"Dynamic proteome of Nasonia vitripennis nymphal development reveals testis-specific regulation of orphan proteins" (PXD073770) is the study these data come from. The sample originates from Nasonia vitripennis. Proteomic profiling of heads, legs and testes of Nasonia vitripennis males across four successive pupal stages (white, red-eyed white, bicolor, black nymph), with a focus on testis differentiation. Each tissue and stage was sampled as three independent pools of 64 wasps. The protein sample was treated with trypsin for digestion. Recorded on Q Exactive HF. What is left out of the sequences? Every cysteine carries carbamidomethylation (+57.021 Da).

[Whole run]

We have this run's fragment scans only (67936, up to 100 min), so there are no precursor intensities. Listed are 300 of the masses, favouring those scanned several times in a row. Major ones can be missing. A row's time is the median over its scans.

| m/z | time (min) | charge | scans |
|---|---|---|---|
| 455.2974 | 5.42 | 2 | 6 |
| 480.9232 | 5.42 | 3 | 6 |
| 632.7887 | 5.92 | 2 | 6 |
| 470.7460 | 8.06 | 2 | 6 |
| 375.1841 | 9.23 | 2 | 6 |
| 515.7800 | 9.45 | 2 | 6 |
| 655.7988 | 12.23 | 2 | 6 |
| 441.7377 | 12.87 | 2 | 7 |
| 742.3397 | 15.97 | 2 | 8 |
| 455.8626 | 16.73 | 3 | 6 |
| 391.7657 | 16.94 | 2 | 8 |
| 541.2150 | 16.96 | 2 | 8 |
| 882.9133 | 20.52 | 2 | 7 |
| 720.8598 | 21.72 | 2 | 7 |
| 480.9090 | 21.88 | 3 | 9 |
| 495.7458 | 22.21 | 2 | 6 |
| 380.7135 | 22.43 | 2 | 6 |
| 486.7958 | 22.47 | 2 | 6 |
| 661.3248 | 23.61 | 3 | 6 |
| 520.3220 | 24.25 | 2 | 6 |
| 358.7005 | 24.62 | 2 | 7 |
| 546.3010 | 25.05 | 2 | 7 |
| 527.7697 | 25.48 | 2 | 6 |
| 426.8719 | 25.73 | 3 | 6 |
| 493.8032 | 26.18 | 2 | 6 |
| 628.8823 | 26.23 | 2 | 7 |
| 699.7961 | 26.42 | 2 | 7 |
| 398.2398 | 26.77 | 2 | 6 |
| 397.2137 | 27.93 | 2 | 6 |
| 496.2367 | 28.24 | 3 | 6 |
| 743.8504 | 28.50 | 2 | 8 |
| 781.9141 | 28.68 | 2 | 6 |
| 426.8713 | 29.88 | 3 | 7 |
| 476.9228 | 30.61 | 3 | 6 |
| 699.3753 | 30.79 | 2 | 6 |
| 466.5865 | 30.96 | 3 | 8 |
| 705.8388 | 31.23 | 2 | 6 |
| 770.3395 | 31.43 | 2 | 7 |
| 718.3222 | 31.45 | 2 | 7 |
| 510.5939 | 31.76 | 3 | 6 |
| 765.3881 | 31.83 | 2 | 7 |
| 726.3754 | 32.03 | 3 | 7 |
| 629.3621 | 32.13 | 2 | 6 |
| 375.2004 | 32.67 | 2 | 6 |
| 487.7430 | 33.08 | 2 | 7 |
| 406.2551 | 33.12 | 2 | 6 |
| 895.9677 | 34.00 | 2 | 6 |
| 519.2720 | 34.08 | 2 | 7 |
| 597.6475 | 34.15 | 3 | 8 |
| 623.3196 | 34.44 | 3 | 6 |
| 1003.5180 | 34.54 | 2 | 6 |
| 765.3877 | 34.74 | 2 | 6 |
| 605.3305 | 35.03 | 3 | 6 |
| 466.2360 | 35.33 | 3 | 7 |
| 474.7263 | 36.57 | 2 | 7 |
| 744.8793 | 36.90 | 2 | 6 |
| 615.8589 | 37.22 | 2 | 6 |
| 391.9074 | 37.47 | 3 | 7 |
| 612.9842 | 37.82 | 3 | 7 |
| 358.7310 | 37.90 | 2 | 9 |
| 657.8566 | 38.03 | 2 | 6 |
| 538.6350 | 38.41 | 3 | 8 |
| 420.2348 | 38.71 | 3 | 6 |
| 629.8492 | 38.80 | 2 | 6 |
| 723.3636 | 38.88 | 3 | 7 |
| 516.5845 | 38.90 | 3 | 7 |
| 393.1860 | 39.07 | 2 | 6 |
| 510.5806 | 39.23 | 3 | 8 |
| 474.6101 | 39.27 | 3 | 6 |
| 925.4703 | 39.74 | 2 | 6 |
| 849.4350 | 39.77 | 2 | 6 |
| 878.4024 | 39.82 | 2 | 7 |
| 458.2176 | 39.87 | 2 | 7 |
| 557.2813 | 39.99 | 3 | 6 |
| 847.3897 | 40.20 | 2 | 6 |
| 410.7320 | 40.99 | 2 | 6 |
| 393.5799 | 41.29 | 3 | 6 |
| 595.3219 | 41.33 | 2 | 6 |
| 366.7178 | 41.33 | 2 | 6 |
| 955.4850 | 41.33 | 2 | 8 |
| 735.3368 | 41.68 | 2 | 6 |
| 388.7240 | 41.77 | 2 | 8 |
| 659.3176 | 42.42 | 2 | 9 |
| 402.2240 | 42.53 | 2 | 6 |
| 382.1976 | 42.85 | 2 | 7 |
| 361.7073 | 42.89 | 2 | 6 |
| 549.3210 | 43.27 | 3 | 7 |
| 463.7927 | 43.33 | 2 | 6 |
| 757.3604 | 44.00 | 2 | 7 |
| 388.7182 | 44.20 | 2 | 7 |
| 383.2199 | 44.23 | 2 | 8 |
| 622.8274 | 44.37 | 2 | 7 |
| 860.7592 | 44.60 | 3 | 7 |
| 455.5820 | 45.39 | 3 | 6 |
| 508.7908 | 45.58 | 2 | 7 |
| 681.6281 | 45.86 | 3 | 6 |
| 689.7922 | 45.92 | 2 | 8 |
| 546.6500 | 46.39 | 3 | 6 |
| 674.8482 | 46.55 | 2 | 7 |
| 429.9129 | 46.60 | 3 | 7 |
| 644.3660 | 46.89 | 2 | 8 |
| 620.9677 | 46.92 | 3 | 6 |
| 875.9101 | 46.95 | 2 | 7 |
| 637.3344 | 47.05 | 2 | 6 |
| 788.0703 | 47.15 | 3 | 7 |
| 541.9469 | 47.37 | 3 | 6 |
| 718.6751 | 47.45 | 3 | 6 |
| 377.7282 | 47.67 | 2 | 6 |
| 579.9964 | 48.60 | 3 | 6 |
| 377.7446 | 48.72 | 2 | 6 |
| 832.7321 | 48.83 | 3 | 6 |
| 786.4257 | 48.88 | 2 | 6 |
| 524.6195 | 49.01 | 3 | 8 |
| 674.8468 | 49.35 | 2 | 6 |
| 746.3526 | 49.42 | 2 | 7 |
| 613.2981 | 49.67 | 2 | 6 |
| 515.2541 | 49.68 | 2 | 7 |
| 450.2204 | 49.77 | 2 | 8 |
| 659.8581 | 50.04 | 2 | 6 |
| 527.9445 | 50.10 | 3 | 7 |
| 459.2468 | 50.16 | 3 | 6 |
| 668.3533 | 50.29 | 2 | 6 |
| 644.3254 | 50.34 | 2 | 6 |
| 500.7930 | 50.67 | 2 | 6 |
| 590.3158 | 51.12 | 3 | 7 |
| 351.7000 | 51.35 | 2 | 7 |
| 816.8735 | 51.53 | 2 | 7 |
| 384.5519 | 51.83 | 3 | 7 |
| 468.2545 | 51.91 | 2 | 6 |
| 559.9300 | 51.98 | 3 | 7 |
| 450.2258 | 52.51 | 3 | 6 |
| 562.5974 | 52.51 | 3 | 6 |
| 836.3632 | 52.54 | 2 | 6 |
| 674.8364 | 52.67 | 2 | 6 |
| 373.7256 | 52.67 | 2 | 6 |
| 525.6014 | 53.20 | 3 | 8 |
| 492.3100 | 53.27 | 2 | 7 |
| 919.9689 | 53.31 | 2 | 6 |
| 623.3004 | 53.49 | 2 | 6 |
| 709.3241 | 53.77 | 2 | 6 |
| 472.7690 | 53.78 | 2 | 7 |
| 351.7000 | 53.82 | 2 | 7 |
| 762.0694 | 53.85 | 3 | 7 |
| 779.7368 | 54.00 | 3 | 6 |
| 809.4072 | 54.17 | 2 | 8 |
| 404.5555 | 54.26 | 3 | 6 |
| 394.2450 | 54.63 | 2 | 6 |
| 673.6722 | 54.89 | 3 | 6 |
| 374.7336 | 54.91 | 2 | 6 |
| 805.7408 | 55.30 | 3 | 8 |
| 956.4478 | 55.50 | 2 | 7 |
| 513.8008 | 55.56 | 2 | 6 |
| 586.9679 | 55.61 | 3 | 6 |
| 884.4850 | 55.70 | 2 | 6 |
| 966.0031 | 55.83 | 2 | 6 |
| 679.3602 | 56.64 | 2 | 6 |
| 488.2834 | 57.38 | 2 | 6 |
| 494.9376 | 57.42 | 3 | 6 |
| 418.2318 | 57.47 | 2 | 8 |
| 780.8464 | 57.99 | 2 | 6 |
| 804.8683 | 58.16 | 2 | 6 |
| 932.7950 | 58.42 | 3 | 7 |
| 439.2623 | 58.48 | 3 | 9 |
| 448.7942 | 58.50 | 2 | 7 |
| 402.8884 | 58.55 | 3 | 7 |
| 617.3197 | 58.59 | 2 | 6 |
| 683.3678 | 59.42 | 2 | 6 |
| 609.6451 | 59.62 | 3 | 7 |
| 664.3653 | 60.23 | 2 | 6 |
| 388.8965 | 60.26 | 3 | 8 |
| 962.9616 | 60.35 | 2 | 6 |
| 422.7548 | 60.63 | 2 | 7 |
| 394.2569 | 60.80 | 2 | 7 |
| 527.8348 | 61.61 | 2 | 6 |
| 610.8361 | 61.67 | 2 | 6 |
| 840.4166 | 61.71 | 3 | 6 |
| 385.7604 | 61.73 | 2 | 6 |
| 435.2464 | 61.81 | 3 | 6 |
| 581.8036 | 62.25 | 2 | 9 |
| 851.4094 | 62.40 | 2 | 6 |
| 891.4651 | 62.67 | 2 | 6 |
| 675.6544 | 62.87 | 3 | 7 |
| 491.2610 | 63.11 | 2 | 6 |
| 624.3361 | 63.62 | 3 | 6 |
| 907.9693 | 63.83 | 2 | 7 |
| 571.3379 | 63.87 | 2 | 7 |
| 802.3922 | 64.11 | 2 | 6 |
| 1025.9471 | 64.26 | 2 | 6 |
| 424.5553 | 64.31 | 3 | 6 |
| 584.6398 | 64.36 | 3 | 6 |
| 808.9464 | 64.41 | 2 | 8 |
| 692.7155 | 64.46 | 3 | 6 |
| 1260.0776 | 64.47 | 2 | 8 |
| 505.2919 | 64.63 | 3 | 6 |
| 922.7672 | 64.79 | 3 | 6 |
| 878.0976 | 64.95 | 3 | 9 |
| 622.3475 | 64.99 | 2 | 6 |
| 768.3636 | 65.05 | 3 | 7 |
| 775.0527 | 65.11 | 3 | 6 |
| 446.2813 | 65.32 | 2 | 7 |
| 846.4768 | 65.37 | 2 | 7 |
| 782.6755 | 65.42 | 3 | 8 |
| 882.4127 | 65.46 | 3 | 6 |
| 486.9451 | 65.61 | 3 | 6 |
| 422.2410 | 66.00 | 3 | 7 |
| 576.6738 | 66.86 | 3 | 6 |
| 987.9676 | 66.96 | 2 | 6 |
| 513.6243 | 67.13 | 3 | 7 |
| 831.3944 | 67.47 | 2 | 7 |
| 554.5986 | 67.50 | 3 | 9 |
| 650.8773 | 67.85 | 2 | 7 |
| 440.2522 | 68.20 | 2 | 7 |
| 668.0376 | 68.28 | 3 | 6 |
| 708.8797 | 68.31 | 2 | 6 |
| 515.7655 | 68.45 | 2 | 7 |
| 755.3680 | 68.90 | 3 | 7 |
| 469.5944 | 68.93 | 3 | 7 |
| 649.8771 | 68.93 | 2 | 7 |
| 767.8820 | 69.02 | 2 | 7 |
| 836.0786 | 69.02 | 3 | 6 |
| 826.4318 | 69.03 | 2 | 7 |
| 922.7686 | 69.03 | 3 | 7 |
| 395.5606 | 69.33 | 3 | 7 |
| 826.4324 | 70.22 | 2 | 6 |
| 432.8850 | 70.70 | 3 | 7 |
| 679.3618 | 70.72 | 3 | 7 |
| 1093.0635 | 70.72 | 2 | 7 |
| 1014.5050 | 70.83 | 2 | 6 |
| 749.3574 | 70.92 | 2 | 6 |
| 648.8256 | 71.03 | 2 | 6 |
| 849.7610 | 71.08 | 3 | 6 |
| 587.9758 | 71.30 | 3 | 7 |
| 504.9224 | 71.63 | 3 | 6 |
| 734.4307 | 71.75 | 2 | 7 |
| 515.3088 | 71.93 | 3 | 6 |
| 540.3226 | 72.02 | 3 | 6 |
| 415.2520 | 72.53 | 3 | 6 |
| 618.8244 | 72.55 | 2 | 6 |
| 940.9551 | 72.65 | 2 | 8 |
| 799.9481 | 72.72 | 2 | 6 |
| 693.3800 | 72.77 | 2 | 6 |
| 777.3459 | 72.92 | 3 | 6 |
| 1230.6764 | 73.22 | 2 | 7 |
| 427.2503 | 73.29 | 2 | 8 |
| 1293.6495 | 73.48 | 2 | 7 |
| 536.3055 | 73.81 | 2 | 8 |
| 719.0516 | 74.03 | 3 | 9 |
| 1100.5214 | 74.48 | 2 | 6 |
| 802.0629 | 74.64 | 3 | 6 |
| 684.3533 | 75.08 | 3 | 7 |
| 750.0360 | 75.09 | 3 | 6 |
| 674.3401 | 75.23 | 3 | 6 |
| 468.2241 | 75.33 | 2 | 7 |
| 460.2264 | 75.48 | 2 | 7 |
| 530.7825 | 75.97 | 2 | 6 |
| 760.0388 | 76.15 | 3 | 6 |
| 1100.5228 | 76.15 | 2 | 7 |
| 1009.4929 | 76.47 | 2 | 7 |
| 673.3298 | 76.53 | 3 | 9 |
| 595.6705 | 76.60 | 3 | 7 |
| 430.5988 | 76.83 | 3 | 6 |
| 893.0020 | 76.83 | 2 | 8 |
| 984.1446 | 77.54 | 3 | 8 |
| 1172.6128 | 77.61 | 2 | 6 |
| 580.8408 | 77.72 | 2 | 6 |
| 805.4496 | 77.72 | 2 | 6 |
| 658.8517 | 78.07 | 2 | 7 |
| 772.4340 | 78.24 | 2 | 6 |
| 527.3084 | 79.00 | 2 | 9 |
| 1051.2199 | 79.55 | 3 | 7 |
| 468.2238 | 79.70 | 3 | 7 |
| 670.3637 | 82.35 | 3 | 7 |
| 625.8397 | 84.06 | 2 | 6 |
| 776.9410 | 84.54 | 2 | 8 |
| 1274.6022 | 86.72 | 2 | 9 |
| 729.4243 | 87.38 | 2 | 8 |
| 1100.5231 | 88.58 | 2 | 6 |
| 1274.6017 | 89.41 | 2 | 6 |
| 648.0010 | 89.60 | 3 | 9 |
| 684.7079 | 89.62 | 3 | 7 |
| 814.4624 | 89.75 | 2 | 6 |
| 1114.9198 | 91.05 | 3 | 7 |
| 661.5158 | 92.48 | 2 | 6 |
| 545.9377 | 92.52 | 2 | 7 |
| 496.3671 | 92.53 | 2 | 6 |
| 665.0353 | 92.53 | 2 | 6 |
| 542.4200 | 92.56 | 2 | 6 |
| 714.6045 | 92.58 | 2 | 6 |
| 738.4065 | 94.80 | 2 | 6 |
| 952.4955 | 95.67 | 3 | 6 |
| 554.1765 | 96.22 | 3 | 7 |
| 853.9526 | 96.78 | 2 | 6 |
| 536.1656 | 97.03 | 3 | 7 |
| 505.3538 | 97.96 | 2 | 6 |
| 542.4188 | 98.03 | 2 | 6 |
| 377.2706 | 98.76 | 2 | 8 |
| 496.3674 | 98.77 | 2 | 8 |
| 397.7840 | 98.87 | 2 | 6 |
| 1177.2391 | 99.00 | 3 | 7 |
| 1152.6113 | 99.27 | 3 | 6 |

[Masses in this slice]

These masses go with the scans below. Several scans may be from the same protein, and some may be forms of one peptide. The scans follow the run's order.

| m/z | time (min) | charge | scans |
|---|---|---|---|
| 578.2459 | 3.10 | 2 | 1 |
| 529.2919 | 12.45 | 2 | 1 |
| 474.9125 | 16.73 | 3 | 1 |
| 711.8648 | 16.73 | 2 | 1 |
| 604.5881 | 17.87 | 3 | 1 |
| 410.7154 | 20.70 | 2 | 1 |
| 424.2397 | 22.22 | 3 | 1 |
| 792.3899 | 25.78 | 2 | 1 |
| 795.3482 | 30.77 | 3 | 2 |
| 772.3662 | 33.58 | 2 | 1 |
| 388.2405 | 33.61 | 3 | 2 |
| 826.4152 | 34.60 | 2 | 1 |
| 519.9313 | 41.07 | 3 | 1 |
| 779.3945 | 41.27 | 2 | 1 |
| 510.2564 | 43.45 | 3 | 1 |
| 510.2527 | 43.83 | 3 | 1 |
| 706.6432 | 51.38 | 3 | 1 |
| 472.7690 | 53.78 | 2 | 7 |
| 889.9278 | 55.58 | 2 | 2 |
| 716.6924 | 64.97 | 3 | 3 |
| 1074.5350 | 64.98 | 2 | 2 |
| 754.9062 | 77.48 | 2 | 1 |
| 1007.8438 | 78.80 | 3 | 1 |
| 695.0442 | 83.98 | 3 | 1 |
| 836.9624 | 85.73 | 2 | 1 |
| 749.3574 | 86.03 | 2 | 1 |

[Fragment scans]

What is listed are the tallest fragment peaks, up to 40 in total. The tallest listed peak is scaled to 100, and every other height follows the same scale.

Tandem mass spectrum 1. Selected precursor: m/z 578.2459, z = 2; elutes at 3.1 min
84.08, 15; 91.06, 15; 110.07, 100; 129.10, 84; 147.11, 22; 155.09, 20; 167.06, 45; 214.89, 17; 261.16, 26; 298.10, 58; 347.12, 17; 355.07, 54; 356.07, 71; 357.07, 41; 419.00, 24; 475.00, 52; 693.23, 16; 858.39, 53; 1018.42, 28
Matched peaks:
147.11,y(1)
261.16,y(2)
858.39,y(7)
1018.42,y(8)
298.10,b(2)
693.23,b(5)
347.12,b(5)^2
129.10,y(1)-H2O
84.08,Imm-K-NH3
110.07,Imm-H
ID: HCHEETTNK, probability 99%

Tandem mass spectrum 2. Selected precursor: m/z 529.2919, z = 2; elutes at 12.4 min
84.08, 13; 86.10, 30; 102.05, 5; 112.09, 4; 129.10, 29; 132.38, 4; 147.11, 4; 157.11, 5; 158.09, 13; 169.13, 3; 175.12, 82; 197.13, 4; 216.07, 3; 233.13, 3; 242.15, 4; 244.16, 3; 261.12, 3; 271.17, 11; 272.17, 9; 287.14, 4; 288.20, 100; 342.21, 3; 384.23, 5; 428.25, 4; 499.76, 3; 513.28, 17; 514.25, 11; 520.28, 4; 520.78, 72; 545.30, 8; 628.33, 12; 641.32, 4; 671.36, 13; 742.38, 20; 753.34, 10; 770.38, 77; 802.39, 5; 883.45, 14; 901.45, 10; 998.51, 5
Matched peaks:
175.12,y(1)
288.20,y(2)
545.30,y(4)
802.39,y(6)
901.45,y(7)
384.23,b(3)
513.28,b(4)
641.32,b(5)
770.38,b(6)
883.45,b(7)
157.11,y(1)-H2O
158.09,y(1)-NH3
271.17,y(2)-NH3
753.34,b(6)-NH3
742.38,a(6)
520.28,prec-H2O^2
520.78,prec-NH3^2
86.10,Imm-L/I
102.05,Imm-E
112.09,Imm-R-NH3
ID: RVQEQELR, probability 99%

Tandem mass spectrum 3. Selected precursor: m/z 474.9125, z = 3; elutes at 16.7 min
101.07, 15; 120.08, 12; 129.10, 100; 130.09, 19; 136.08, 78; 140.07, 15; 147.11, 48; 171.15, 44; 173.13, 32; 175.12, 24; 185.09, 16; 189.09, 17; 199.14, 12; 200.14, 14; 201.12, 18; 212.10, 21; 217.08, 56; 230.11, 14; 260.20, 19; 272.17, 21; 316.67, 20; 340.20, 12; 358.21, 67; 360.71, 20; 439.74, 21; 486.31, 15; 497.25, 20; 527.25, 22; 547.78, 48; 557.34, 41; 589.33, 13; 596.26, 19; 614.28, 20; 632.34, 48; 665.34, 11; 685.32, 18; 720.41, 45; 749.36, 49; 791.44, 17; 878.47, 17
Matched peaks:
147.11,y(1)
358.21,y(3)
486.31,y(4)
557.34,y(5)
720.41,y(6)
360.71,y(6)^2
791.44,y(7)
878.47,y(8)
439.74,y(8)^2
497.25,y(9)^2
547.78,y(10)^2
230.11,b(2)
129.10,y(1)-H2O
130.09,y(1)-NH3
340.20,y(3)-H2O
212.10,b(2)-H2O
527.25,b(5)-H2O
614.28,b(6)-H2O
685.32,b(7)-H2O
101.07,a(1)
173.13,internal TV-CO
189.09,internal TD-CO
200.14,internal AK
201.12,internal TV
217.08,internal TD
136.08,Imm-Y
ID: QTVTDSAYAKPNK, probability 99%

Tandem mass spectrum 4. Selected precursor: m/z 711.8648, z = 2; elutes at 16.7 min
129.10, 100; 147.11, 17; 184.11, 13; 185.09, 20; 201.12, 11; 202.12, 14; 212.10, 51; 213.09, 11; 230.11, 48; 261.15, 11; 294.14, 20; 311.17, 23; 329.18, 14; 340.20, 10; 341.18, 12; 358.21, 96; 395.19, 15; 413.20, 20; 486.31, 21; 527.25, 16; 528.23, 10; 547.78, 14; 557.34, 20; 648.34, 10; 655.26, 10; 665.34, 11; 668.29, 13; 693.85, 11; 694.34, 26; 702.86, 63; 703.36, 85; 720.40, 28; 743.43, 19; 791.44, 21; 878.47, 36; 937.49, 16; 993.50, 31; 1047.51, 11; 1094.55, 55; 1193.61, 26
The same neutral mass as scan 3, in a different charge state and at about the same time. Recurring here: scan 3's y(1), y(3), y(4), y(5), y(6), y(7), y(8) and y(10)^2.
Matched peaks:
147.11,y(1)
261.15,y(2)
358.21,y(3)
486.31,y(4)
557.34,y(5)
720.40,y(6)
791.44,y(7)
878.47,y(8)
993.50,y(9)
1094.55,y(10)
547.78,y(10)^2
1193.61,y(11)
230.11,b(2)
329.18,b(3)
129.10,y(1)-H2O
340.20,y(3)-H2O
341.18,y(3)-NH3
212.10,b(2)-H2O
213.09,b(2)-NH3
311.17,b(3)-H2O
413.20,b(4)-NH3
527.25,b(5)-H2O
528.23,b(5)-NH3
1047.51,b(10)-H2O
202.12,a(2)
702.86,prec-H2O^2
703.36,prec-NH3^2
201.12,internal TV
ID: QTVTDSAYAKPNK, probability 99%

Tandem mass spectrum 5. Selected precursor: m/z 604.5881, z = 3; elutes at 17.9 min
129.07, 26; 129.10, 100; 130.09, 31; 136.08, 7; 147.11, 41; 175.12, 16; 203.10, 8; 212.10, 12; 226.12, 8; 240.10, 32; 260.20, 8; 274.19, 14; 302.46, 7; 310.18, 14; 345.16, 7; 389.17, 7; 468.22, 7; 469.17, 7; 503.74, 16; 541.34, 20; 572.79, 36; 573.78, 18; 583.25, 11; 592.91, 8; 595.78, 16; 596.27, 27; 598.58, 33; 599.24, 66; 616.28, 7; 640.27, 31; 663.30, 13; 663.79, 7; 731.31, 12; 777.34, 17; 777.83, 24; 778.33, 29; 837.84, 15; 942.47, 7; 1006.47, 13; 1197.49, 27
Matched peaks:
147.11,y(1)
583.25,y(4)
640.27,y(5)
777.34,y(6)
389.17,y(6)^2
1197.49,y(9)
599.24,y(9)^2
663.30,y(10)^2
777.83,y(12)^2
129.10,y(1)-H2O
130.09,y(1)-NH3
240.10,b(2)-H2O
469.17,b(4)-H2O
598.58,prec-H2O^3
136.08,Imm-Y
778.33,y(12)^2 iso1
ID: EQNDKPYCHGCFEK, probability 99%

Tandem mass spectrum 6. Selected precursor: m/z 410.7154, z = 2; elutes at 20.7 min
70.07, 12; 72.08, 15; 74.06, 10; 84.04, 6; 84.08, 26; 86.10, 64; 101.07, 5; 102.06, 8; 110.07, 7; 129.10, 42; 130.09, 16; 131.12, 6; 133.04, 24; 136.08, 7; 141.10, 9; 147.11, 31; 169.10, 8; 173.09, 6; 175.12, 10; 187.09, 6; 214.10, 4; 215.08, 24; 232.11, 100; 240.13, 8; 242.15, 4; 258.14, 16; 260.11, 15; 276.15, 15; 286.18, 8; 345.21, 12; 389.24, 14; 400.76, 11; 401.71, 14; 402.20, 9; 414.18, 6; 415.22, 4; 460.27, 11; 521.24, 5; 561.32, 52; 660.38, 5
Matched peaks:
147.11,y(1)
276.15,y(2)
389.24,y(3)
460.27,y(4)
561.32,y(5)
660.38,y(6)
260.11,b(2)
129.10,y(1)-H2O
130.09,y(1)-NH3
258.14,y(2)-H2O
414.18,b(4)-H2O
133.04,a(1)
232.11,a(2)
401.71,prec-H2O^2
402.20,prec-NH3^2
173.09,internal TA
286.18,internal TAL
415.22,internal TALE
72.08,Imm-V
74.06,Imm-T
84.04,Imm-E-H2O
84.08,Imm-K-NH3
86.10,Imm-L/I
102.06,Imm-E
ID: CVTALEK, probability 98%

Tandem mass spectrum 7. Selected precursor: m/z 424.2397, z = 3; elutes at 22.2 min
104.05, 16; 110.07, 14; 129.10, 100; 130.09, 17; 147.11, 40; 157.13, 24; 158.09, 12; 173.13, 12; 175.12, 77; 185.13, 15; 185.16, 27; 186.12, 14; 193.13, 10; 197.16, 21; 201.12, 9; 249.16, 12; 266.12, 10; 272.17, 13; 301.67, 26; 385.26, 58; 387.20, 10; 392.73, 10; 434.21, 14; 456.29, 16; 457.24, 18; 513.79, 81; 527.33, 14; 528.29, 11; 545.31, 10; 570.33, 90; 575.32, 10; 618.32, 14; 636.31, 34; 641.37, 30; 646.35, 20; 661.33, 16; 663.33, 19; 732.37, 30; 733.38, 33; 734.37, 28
Matched peaks:
175.12,y(1)
385.26,y(3)
193.13,y(3)^2
456.29,y(4)
527.33,y(5)
641.37,y(6)
434.21,b(4)
158.09,y(1)-NH3
110.07,Imm-H
ID: APHQPVNAAPLR, probability 99%

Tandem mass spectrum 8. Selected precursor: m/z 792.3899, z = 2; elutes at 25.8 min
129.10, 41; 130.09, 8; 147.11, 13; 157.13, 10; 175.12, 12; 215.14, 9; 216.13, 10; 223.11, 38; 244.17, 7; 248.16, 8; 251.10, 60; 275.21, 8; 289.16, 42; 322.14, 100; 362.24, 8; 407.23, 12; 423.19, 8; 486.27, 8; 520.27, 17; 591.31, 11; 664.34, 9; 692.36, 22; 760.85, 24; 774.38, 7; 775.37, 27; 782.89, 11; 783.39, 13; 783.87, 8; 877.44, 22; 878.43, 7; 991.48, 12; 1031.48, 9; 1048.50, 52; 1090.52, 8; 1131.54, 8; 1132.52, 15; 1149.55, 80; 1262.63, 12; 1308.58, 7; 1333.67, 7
Matched peaks:
147.11,y(1)
248.16,y(2)
520.27,y(5)
591.31,y(6)
692.36,y(7)
877.44,y(9)
991.48,y(10)
1048.50,y(11)
1149.55,y(12)
1262.63,y(13)
1333.67,y(14)
251.10,b(2)
322.14,b(3)
129.10,y(1)-H2O
130.09,y(1)-NH3
1031.48,y(11)-NH3
1131.54,y(12)-H2O
1132.52,y(12)-NH3
223.11,a(2)
783.87,prec-NH3^2
215.14,internal IT
ID: SYAITGNGQTASNATK, probability 99%

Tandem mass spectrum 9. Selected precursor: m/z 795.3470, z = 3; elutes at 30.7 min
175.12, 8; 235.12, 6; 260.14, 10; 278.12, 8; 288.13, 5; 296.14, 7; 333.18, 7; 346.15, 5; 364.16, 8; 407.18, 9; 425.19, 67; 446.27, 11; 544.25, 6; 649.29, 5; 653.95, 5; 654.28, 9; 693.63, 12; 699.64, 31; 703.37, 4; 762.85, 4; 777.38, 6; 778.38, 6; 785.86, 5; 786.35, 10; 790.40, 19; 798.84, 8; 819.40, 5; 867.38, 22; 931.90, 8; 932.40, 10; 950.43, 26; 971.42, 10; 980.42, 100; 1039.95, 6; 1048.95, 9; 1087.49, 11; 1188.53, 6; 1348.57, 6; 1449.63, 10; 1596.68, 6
Matched peaks:
175.12,y(1)
333.18,y(3)
446.27,y(4)
703.37,y(6)
790.40,y(7)
950.43,y(8)
1087.49,y(9)
544.25,y(9)^2
1188.53,y(10)
1348.57,y(11)
1449.63,y(12)
1596.68,y(13)
798.84,y(13)^2
867.38,y(14)^2
931.90,y(15)^2
980.42,y(16)^2
653.95,y(16)^3
1048.95,y(17)^2
699.64,y(17)^3
288.13,b(2)
425.19,b(3)
971.42,y(16)-H2O^2
1039.95,y(17)-H2O^2
407.18,b(3)-H2O
260.14,a(2)
235.12,internal HP
346.15,internal HPE-H2O
364.16,internal HPE
654.28,y(16)^3 iso1
932.40,y(15)^2 iso1
ID: TWHPEHFTCTHCSQELGTR, probability 99%

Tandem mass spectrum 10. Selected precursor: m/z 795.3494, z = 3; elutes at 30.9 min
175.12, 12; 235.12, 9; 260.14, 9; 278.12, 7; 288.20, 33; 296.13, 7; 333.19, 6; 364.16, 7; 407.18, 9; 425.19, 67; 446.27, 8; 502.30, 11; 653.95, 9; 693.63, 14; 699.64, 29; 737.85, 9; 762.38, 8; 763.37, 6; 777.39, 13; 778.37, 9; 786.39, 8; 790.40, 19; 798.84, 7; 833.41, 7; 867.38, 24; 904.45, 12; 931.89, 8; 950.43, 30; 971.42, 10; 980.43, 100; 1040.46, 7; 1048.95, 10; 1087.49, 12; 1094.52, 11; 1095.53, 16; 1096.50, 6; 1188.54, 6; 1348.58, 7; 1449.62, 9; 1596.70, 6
Same precursor as scan 9 and at about the same time. Recurring here: scan 9's y(13), y(13)^2, y(14)^2, y(15)^2, y(16)^2, y(16)^3, y(17)^2 and y(17)^3.
Matched peaks:
175.12,y(1)
333.19,y(3)
446.27,y(4)
790.40,y(7)
950.43,y(8)
1087.49,y(9)
1188.54,y(10)
1348.58,y(11)
1449.62,y(12)
1596.70,y(13)
798.84,y(13)^2
867.38,y(14)^2
931.89,y(15)^2
980.43,y(16)^2
653.95,y(16)^3
1048.95,y(17)^2
699.64,y(17)^3
425.19,b(3)
971.42,y(16)-H2O^2
407.18,b(3)-H2O
260.14,a(2)
235.12,internal HP
364.16,internal HPE
ID: TWHPEHFTCTHCSQELGTR, probability 99%

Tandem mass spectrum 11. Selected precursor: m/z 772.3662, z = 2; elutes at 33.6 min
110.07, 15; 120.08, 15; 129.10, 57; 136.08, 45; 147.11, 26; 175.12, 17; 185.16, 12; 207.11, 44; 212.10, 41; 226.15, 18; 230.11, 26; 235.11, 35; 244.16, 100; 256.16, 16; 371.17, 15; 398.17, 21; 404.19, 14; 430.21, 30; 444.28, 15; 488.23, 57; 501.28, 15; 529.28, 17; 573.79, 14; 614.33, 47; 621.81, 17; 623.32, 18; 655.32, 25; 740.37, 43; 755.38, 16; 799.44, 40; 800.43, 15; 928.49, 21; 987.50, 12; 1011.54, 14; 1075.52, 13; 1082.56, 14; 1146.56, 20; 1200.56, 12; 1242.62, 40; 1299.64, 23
Matched peaks:
147.11,y(1)
244.16,y(2)
404.19,y(3)
614.33,y(5)
799.44,y(7)
928.49,y(8)
1075.52,y(9)
1146.56,y(10)
573.79,y(10)^2
655.32,y(11)^2
235.11,b(2)
398.17,b(3)
129.10,y(1)-H2O
226.15,y(2)-H2O
1082.56,y(10)-CH4SO
623.32,y(11)-CH4SO^2
207.11,a(2)
740.37,prec-CH4SO^2
371.17,internal PLC
120.08,Imm-F
136.08,Imm-Y
ID: SFYAM[Oxidation]EGKPLCPK, probability 99%
Probably mixed in: ASAAPSATSPTIPEDK, 2+, precursor 771.88. Ions: b(3) 230.11, y(4) 488.23, y(9) 987.50, y(12) 1242.62

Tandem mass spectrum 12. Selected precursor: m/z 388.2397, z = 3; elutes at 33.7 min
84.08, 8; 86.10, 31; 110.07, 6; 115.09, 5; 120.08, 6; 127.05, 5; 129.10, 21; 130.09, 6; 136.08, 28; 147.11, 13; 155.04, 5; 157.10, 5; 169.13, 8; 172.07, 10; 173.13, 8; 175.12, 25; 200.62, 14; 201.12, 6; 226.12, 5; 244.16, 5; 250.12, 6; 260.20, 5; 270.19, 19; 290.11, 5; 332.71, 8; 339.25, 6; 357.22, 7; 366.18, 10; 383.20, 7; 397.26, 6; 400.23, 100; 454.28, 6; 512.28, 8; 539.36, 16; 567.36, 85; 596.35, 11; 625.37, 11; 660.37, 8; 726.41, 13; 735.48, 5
Matched peaks:
175.12,y(1)
400.23,y(3)
200.62,y(3)^2
596.35,y(5)
201.12,b(2)
357.22,b(3)
454.28,b(4)
567.36,b(5)
332.71,b(6)^2
383.20,y(3)-NH3
173.13,a(2)
539.36,a(5)
226.12,internal PQ
86.10,Imm-L/I
ID: SLRPIPVPQR, probability 99%
Probably mixed in: VGNYTLDHLK, 3+, precursor 387.21. Ions: y(1) 147.11, b(2) 157.10, y(2) 260.20, y(3) 397.26, y(4) 512.28, y(5) 625.37, y(6) 726.41

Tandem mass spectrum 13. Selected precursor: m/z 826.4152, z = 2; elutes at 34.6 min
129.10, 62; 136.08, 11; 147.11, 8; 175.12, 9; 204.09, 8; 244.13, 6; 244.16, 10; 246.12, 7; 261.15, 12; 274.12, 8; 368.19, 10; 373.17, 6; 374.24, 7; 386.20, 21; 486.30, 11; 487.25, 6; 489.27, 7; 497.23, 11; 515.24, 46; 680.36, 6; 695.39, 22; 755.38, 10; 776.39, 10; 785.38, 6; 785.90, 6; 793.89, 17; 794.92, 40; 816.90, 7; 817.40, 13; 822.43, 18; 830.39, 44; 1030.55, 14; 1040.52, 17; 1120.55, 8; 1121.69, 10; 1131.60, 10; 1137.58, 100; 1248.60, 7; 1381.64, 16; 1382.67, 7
Matched peaks:
147.11,y(1)
261.15,y(2)
374.24,y(3)
489.27,y(4)
830.39,y(7)
1040.52,y(9)
1137.58,y(10)
1381.64,y(12)
755.38,y(13)^2
386.20,b(4)
515.24,b(5)
822.43,b(8)
129.10,y(1)-H2O
244.13,y(2)-NH3
1120.55,y(10)-NH3
1248.60,y(11)-H2O
368.19,b(4)-H2O
497.23,b(5)-H2O
487.25,a(5)
817.40,prec-H2O^2
373.17,internal KDE
ID: AAKDEPPLPEDDINK, probability 99%

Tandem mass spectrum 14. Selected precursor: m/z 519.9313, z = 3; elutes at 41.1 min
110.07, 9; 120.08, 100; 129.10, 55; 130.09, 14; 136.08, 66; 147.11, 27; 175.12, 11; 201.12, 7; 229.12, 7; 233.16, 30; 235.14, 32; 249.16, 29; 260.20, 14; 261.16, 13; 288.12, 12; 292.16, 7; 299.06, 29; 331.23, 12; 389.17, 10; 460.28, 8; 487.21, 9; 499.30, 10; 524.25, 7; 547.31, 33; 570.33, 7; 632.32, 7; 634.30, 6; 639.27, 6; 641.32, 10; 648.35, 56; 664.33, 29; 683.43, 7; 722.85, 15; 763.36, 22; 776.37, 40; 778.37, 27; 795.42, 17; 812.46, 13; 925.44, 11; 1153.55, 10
Matched peaks:
147.11,y(1)
260.20,y(2)
331.23,y(3)
460.28,y(4)
547.31,y(5)
648.35,y(6)
795.42,y(7)
641.32,y(11)^2
722.85,y(12)^2
763.36,b(6)
129.10,y(1)-H2O
130.09,y(1)-NH3
632.32,y(11)-H2O^2
249.16,a(2)
288.12,internal SEA
292.16,internal YK
389.17,internal TSEA
120.08,Imm-F
136.08,Imm-Y
ID: LYKDNEFTSEALK, probability 99%

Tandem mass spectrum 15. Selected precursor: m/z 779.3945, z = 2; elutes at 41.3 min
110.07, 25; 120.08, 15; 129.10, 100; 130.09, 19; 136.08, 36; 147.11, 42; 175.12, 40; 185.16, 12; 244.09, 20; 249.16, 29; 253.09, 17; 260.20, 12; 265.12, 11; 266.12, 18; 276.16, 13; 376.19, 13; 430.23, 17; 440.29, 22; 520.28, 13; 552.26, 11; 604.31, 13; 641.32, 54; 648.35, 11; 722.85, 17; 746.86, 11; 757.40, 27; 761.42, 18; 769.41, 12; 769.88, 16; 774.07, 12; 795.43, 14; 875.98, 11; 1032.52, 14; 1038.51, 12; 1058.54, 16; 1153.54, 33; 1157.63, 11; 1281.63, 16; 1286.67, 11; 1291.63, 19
The same neutral mass as scan 14, at another charge and at about the same time. The peaks in common include that scan's y(1), y(2), y(6), y(7), y(11)^2 and y(12)^2.
Matched peaks:
147.11,y(1)
260.20,y(2)
648.35,y(6)
795.43,y(7)
1038.51,y(9)
1153.54,y(10)
1281.63,y(11)
641.32,y(11)^2
722.85,y(12)^2
520.28,b(4)
129.10,y(1)-H2O
130.09,y(1)-NH3
249.16,a(2)
120.08,Imm-F
136.08,Imm-Y
ID: LYKDNEFTSEALK, probability 99%

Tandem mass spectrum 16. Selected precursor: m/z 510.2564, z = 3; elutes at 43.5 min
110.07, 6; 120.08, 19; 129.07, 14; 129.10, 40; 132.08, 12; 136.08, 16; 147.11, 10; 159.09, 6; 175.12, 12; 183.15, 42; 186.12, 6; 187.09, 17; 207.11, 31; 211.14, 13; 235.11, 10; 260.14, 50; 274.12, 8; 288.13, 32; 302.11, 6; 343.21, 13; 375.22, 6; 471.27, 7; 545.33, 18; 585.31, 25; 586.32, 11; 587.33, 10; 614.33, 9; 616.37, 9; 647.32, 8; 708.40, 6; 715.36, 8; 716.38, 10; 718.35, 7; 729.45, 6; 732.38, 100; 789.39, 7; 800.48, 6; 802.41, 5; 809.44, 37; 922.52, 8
Matched peaks: -
ID: none found

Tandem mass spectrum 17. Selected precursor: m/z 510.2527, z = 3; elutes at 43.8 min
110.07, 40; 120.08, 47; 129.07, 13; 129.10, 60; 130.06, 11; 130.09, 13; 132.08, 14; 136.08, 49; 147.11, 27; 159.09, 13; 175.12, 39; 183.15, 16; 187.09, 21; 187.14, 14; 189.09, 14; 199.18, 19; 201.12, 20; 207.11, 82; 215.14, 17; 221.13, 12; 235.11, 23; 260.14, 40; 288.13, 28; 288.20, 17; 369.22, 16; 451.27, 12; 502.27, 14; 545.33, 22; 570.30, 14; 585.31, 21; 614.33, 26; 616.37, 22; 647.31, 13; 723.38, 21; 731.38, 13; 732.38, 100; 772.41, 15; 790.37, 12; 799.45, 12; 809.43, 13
Matched peaks:
147.11,y(1)
614.33,y(5)
799.45,y(7)
647.31,y(11)^2
235.11,b(2)
129.10,y(1)-H2O
130.09,y(1)-NH3
207.11,a(2)
120.08,Imm-F
136.08,Imm-Y
ID: SFYAMEGKPLCPK via the M+1 peak, probability 55%

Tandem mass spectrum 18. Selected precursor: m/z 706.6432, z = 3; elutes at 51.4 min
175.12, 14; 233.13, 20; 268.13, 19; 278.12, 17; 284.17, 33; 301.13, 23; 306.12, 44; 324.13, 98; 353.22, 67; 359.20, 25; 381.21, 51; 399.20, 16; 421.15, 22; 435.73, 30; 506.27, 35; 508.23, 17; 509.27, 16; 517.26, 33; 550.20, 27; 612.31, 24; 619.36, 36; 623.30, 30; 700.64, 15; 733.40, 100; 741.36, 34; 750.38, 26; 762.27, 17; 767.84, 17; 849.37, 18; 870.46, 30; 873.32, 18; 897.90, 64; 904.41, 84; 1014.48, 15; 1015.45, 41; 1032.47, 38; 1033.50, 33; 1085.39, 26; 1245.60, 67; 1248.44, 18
Matched peaks:
175.12,y(1)
359.20,y(3)
506.27,y(4)
619.36,y(5)
733.40,y(6)
870.46,y(7)
435.73,y(7)^2
517.26,y(8)^2
1245.60,y(10)
623.30,y(10)^2
767.84,y(12)^2
849.37,y(13)^2
897.90,y(14)^2
324.13,b(3)
873.32,b(7)
1085.39,b(9)
306.12,b(3)-H2O
700.64,prec-H2O^3
301.13,internal YH
421.15,internal PYC
550.20,internal PYCE
762.27,internal PYCEPD
ID: EGHPYCEPDYHNLFSPR, probability 99%

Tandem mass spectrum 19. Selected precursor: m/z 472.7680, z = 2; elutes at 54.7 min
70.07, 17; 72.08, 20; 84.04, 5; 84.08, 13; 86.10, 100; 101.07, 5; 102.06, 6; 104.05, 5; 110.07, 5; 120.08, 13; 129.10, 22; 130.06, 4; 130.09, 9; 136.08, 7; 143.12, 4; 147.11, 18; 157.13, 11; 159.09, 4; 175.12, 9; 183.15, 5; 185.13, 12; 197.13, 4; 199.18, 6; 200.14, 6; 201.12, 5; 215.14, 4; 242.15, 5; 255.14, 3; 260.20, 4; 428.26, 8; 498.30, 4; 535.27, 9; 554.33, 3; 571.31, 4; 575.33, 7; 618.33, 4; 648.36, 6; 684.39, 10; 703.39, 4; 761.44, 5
Matched peaks:
147.11,y(1)
129.10,y(1)-H2O
130.09,y(1)-NH3
684.39,y(6)-H2O
102.06,a(1)
215.14,a(2)
84.04,Imm-E-H2O
84.08,Imm-K-NH3
86.10,Imm-L/I
ID: ELAELLEK, probability 50%

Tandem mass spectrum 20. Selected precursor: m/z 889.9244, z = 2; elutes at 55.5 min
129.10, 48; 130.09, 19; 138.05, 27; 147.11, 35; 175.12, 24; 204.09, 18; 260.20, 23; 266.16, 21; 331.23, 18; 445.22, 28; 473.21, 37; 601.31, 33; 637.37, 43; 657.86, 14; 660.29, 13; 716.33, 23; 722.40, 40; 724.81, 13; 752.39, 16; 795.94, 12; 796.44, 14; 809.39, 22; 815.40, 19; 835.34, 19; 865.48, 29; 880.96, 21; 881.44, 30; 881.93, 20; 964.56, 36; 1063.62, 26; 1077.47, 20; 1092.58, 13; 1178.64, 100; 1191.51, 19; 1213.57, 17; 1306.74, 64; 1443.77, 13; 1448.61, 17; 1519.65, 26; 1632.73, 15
Matched peaks:
147.11,y(1)
260.20,y(2)
331.23,y(3)
657.86,y(11)^2
835.34,b(7)
1077.47,b(9)
1191.51,b(10)
660.29,b(11)^2
1448.61,b(12)
724.81,b(12)^2
1519.65,b(13)
1632.73,b(14)
129.10,y(1)-H2O
130.09,y(1)-NH3
ID: SMMDRVDELNQEAIK, probability 99%
Probably mixed in: STFHKDVVIDIVSYR, 2+, precursor 889.98. Ions: y(1) 175.12, b(4) 473.21, b(5) 601.31, y(5) 637.37, y(6) 752.39, b(7) 815.40, y(7) 865.48, y(9) 1063.62, y(10) 1178.64, y(11) 1306.74

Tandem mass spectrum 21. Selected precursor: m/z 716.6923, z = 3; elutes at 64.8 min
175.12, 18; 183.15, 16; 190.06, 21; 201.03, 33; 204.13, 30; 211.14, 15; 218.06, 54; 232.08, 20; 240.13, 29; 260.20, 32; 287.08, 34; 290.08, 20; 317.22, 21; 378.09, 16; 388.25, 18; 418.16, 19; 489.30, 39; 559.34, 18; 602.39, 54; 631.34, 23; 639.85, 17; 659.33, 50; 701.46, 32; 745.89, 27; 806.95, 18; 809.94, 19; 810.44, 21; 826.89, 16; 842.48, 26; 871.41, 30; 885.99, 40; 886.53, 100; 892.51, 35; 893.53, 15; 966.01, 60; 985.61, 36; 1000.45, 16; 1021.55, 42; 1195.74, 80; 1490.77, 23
Matched peaks:
204.13,y(2)
317.22,y(3)
388.25,y(4)
489.30,y(5)
602.39,y(6)
701.46,y(7)
886.53,y(9)
985.61,y(10)
1195.74,y(12)
806.95,y(15)^2
842.48,y(16)^2
885.99,y(17)^2
966.01,y(18)^2
218.06,b(2)
378.09,b(3)
190.06,a(2)
183.15,internal PI-CO
211.14,internal PI
232.08,internal AC
290.08,internal CE
ID: GCCSACEKPIVGQVITALGK, probability 99%
Probably mixed in: KACWIPDEKEGYLLGEIK, 3+, precursor 717.04. Ions: y(2) 260.20, y(5) 559.34, b(5) 659.33, b(7) 871.41, y(8) 892.51, b(8) 1000.45, y(9) 1021.55, y(13) 1490.77

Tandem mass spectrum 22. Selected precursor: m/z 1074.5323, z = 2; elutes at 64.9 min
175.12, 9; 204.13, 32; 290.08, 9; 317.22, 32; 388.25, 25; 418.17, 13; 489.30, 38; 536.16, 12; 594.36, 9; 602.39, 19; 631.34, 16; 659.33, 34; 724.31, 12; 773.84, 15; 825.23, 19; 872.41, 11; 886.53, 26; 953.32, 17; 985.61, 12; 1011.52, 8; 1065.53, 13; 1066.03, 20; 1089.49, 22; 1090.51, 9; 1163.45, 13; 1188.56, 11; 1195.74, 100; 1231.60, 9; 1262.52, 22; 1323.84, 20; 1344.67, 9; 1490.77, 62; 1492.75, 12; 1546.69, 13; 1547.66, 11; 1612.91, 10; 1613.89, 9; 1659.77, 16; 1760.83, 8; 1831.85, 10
The same neutral mass as scan 21, in a different charge state and at about the same time. Shared peaks include scan 21's y(2), y(3), y(4), y(5), y(6), y(9), y(10) and y(12).
Matched peaks:
204.13,y(2)
317.22,y(3)
388.25,y(4)
489.30,y(5)
602.39,y(6)
886.53,y(9)
985.61,y(10)
1195.74,y(12)
1323.84,y(13)
1612.91,y(15)
536.16,b(5)
825.23,b(7)
953.32,b(8)
1163.45,b(10)
1262.52,b(11)
724.31,b(13)^2
1546.69,b(14)
773.84,b(14)^2
1659.77,b(15)
1760.83,b(16)
1831.85,b(17)
1065.53,prec-H2O^2
1066.03,prec-NH3^2
290.08,internal CE
418.17,internal CEK
594.36,internal PIVGQV
ID: GCCSACEKPIVGQVITALGK, probability 99%

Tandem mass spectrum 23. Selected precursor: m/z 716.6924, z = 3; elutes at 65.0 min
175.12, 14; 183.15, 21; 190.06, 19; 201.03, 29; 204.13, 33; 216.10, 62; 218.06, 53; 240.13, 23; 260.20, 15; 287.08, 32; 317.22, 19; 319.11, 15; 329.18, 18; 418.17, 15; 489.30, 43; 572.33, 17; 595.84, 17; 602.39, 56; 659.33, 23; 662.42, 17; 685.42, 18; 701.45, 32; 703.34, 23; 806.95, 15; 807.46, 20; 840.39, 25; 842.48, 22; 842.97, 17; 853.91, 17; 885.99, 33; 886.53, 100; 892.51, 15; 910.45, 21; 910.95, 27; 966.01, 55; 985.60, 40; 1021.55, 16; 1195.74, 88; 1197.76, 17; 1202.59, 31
Same precursor as scan 21 and at about the same time. Recurring here: that scan's y(7), y(9), y(10), y(12), y(15)^2, y(16)^2, y(17)^2 and y(18)^2.
Matched peaks:
204.13,y(2)
317.22,y(3)
489.30,y(5)
602.39,y(6)
701.45,y(7)
886.53,y(9)
985.60,y(10)
1195.74,y(12)
662.42,y(13)^2
806.95,y(15)^2
842.48,y(16)^2
885.99,y(17)^2
966.01,y(18)^2
218.06,b(2)
190.06,a(2)
319.11,internal CSA
807.46,y(15)^2 iso1
ID: GCCSACEKPIVGQVITALGK, probability 99%

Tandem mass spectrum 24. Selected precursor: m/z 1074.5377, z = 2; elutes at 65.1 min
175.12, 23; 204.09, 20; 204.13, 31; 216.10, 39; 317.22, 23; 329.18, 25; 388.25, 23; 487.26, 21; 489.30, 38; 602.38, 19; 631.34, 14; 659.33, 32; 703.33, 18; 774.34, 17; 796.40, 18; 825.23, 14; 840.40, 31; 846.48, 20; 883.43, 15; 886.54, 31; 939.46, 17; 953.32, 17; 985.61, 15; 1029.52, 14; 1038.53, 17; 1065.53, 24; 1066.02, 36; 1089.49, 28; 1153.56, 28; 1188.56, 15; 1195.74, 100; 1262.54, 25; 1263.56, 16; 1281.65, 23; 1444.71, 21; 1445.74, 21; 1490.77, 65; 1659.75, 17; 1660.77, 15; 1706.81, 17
Same neutral mass as scan 23, in a different charge state and at about the same time. Shared peaks include scan 23's y(2), y(3), y(5), y(6), y(9), y(10) and y(12).
Matched peaks:
204.13,y(2)
317.22,y(3)
388.25,y(4)
489.30,y(5)
602.38,y(6)
886.54,y(9)
985.61,y(10)
1195.74,y(12)
825.23,b(7)
953.32,b(8)
1262.54,b(11)
1659.75,b(15)
1065.53,prec-H2O^2
1066.02,prec-NH3^2
ID: GCCSACEKPIVGQVITALGK, probability 90%
Probably mixed in: SQIIDFYKDVVHSESPQR, 2+, precursor 1074.54. Ions: y(1) 175.12, b(2) 216.10, b(3) 329.18, y(4) 487.26, y(6) 703.33, y(7) 840.40, y(8) 939.46, y(9) 1038.53, y(10) 1153.56, y(11) 1281.65, b(12) 1445.74, y(14) 1706.81

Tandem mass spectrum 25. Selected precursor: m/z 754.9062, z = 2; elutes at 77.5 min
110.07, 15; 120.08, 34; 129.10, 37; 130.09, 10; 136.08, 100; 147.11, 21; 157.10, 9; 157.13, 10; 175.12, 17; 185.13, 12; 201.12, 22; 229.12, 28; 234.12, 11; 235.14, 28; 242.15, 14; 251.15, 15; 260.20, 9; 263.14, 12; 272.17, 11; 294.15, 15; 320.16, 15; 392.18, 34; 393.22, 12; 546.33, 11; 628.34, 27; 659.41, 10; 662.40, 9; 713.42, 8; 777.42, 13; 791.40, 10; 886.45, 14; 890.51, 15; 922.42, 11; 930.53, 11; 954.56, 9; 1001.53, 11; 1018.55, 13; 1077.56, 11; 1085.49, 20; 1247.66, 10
Matched peaks:
147.11,y(1)
294.15,y(2)
393.22,y(3)
662.40,y(6)
777.42,y(7)
890.51,y(8)
1018.55,y(9)
229.12,b(2)
392.18,b(3)
129.10,y(1)-H2O
130.09,y(1)-NH3
954.56,y(9)-CH4SO
1001.53,y(9)-NH3
886.45,b(8)-H2O
201.12,a(2)
235.14,internal YV-CO
242.15,internal QL
263.14,internal YV
136.08,Imm-Y
ID: IDYVQLDGLVVM[Oxidation]K, probability 99%

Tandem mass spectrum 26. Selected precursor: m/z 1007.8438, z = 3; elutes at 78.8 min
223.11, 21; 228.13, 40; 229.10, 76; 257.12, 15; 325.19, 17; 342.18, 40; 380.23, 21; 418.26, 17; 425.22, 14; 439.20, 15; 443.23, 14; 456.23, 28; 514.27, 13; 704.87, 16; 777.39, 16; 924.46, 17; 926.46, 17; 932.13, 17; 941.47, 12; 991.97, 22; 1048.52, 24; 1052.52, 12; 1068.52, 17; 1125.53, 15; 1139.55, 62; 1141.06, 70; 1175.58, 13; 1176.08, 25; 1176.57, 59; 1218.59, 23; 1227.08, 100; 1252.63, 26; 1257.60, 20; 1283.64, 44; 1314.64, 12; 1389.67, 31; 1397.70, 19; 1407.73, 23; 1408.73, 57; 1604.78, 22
Matched peaks:
418.26,y(4)
777.39,y(7)
924.46,y(8)
1052.52,y(9)
1139.55,y(10)
1252.63,y(11)
1604.78,y(14)
991.97,y(17)^2
1048.52,y(18)^2
1141.06,y(20)^2
1176.57,y(21)^2
1227.08,y(22)^2
1283.64,y(23)^2
1397.70,y(25)^2
932.13,y(25)^3
228.13,b(2)
325.19,b(3)
456.23,b(4)
1218.59,y(22)-NH3^2
439.20,b(4)-NH3
229.10,internal PM
257.12,internal AGQ
342.18,internal PMI
443.23,internal PMIT
514.27,internal PMITA
ID: LNPMITAGQINTYSQHISQFCAQSLAK, probability 90%

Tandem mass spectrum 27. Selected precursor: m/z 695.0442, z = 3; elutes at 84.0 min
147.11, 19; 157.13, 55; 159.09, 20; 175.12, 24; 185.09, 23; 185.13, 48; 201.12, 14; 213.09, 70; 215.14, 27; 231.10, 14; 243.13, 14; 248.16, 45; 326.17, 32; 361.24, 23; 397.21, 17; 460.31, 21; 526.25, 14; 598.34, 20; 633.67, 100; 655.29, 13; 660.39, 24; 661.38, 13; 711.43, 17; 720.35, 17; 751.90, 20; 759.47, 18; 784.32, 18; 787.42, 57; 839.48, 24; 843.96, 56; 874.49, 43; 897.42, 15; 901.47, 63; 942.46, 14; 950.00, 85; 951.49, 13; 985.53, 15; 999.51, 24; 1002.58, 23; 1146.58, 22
Matched peaks:
147.11,y(1)
248.16,y(2)
361.24,y(3)
460.31,y(4)
660.39,y(6)
759.47,y(7)
874.49,y(8)
1002.58,y(9)
751.90,y(13)^2
787.42,y(14)^2
843.96,y(15)^2
901.47,y(16)^2
950.00,y(17)^2
633.67,y(17)^3
985.53,y(18)^2
185.13,b(2)
397.21,b(4)
157.13,a(2)
185.09,internal PD-CO
213.09,internal PD
215.14,internal IT
243.13,internal EL
326.17,internal PDL
526.25,internal PDLAE
655.29,internal PDLAEE
ID: IAPDLAEEELKDVAEVITK, probability 99%

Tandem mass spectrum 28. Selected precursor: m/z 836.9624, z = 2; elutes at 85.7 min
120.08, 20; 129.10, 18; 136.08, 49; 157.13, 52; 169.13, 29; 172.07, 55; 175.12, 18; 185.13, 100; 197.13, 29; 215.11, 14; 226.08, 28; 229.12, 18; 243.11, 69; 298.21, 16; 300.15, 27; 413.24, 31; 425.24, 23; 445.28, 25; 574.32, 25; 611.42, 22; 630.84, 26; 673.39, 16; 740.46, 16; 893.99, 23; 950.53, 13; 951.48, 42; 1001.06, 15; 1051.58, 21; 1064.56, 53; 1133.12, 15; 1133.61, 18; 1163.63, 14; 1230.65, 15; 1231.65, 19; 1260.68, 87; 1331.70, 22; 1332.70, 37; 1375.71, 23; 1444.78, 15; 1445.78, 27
Matched peaks:
445.28,y(4)
574.32,y(5)
673.39,y(6)
951.48,y(8)
1064.56,y(9)
1163.63,y(10)
1260.68,y(11)
630.84,y(11)^2
1375.71,y(12)
185.13,b(2)
298.21,b(3)
413.24,b(4)
129.10,y(1)-H2O
157.13,a(2)
169.13,internal PV-CO
197.13,internal PV
229.12,internal LD
300.15,internal ALD
425.24,internal LDPV
136.08,Imm-Y
ID: LALDPVLDYVEGIQK, probability 99%
Probably mixed in: NGAYTTLLEVITSCKDEPLLLR, 3+, precursor 836.11. Ions: b(2) 172.07, y(1) 175.12, b(3) 243.11, y(5) 611.42, y(6) 740.46, y(10) 1230.65, y(11) 1331.70, y(12) 1444.78

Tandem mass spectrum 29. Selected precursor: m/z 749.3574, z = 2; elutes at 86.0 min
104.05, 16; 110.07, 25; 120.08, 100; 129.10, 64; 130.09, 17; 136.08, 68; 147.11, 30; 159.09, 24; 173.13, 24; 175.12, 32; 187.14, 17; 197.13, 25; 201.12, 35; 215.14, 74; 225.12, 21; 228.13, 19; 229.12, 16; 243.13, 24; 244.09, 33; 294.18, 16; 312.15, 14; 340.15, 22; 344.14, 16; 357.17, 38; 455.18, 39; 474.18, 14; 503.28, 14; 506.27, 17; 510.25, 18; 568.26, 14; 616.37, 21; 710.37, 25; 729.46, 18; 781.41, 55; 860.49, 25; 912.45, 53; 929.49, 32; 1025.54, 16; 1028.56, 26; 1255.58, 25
Matched peaks:
147.11,y(1)
294.18,y(2)
510.25,y(4)
710.37,y(6)
781.41,y(7)
912.45,y(8)
1025.54,y(9)
1255.58,y(11)
243.13,b(2)
129.10,y(1)-H2O
130.09,y(1)-NH3
225.12,b(2)-H2O
340.15,b(3)-H2O
455.18,b(4)-H2O
568.26,b(5)-H2O
215.14,a(2)
173.13,internal SL-CO
201.12,internal SL
229.12,internal LD
344.14,internal LDD
104.05,Imm-M
120.08,Imm-F
ID: ELDDLMASLSEFK, probability 99%

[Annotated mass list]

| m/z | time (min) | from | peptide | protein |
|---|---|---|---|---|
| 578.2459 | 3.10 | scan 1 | HCHEETTNK | Eukaryotic translation initiation factor 3 subunit H (A0A7M7LLN4) |
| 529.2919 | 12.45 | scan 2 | RVQEQELR | Eukaryotic translation initiation factor 3 subunit H (A0A7M7LLN4) |
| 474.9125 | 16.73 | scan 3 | QTVTDSAYAKPNK | LIM zinc-binding domain-containing protein (A0A7M7QZM5) |
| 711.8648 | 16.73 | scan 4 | QTVTDSAYAKPNK | LIM zinc-binding domain-containing protein (A0A7M7QZM5) |
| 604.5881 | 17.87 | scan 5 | EQNDKPYCHGCFEK | LIM zinc-binding domain-containing protein (A0A7M7QZM5) |
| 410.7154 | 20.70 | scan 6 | CVTALEK | LIM zinc-binding domain-containing protein (A0A7M7QZM5) |
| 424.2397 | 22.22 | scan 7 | APHQPVNAAPLR | Metastasis-associated protein MTA3 (A0A7M7H3X0) |
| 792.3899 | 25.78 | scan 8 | SYAITGNGQTASNATK | LIM zinc-binding domain-containing protein (A0A7M7QZM5) |
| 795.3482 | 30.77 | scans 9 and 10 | TWHPEHFTCTHCSQELGTR | LIM zinc-binding domain-containing protein (A0A7M7QZM5) |
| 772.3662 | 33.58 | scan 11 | SFYAM[Oxidation]EGKPLCPK | LIM zinc-binding domain-containing protein (A0A7M7QZM5) |
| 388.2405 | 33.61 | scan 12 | SLRPIPVPQR | Eukaryotic translation initiation factor 3 subunit H (A0A7M7LLN4) |
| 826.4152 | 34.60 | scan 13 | AAKDEPPLPEDDINK | Eukaryotic translation initiation factor 3 subunit H (A0A7M7LLN4) |
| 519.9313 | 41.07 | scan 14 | LYKDNEFTSEALK | Eukaryotic translation initiation factor 3 subunit H (A0A7M7LLN4) |
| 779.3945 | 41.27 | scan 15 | LYKDNEFTSEALK | Eukaryotic translation initiation factor 3 subunit H (A0A7M7LLN4) |
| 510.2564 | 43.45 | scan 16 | unlabelled | - |
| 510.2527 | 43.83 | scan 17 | SFYAMEGKPLCPK via the M+1 peak (uncertain) | LIM zinc-binding domain-containing protein (A0A7M7QZM5), if the peptide is right |
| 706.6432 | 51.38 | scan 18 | EGHPYCEPDYHNLFSPR | LIM zinc-binding domain-containing protein (A0A7M7QZM5) |
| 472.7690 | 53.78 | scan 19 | ELAELLEK (uncertain) | Dihydroorotate dehydrogenase (quinone), mitochondrial (A0A7M7G6G3), if the peptide is right |
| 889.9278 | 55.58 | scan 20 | SMMDRVDELNQEAIK | Eukaryotic translation initiation factor 3 subunit H (A0A7M7LLN4) |
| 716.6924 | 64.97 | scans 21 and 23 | GCCSACEKPIVGQVITALGK | LIM zinc-binding domain-containing protein (A0A7M7QZM5) |
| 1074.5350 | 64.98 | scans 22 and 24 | GCCSACEKPIVGQVITALGK | LIM zinc-binding domain-containing protein (A0A7M7QZM5) |
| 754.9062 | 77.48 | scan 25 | IDYVQLDGLVVM[Oxidation]K | Eukaryotic translation initiation factor 3 subunit H (A0A7M7LLN4) |
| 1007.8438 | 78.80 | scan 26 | LNPMITAGQINTYSQHISQFCAQSLAK | Eukaryotic translation initiation factor 3 subunit H (A0A7M7LLN4) |
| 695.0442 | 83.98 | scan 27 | IAPDLAEEELKDVAEVITK | Dihydroorotate dehydrogenase (quinone), mitochondrial (A0A7M7G6G3) |
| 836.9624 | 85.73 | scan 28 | LALDPVLDYVEGIQK | Dihydroorotate dehydrogenase (quinone), mitochondrial (A0A7M7G6G3) |
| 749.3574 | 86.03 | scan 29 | ELDDLMASLSEFK | LIM zinc-binding domain-containing protein (A0A7M7QZM5) |

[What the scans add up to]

- Scans 1, 2, 12, 13, 14, 15, 20, 25 and 26: 8 peptides of Eukaryotic translation initiation factor 3 subunit H (100120190, A0A7M7LLN4). These scans cover residues 9-29, 33-41, 155-167, 224-238 and 268-319 of its 337 residues.
- Scans 3, 4, 5, 6, 8, 9, 10, 11, 18, 21, 22, 23, 24 and 29: 9 peptides of LIM zinc-binding domain-containing protein (A0A7M7QZM5). These scans cover residues 246-274, 283-295, 393-431, 437-453, 465-471, 550-562 and 646-659 of its 662 residues. Scan 17 may belong here too.
- Scans 27 and 28: 2 peptides of Dihydroorotate dehydrogenase (quinone), mitochondrial (100121476, A0A7M7G6G3). These scans cover residues 187-201 and 254-272 of its 399 residues. Scan 19 may belong here too.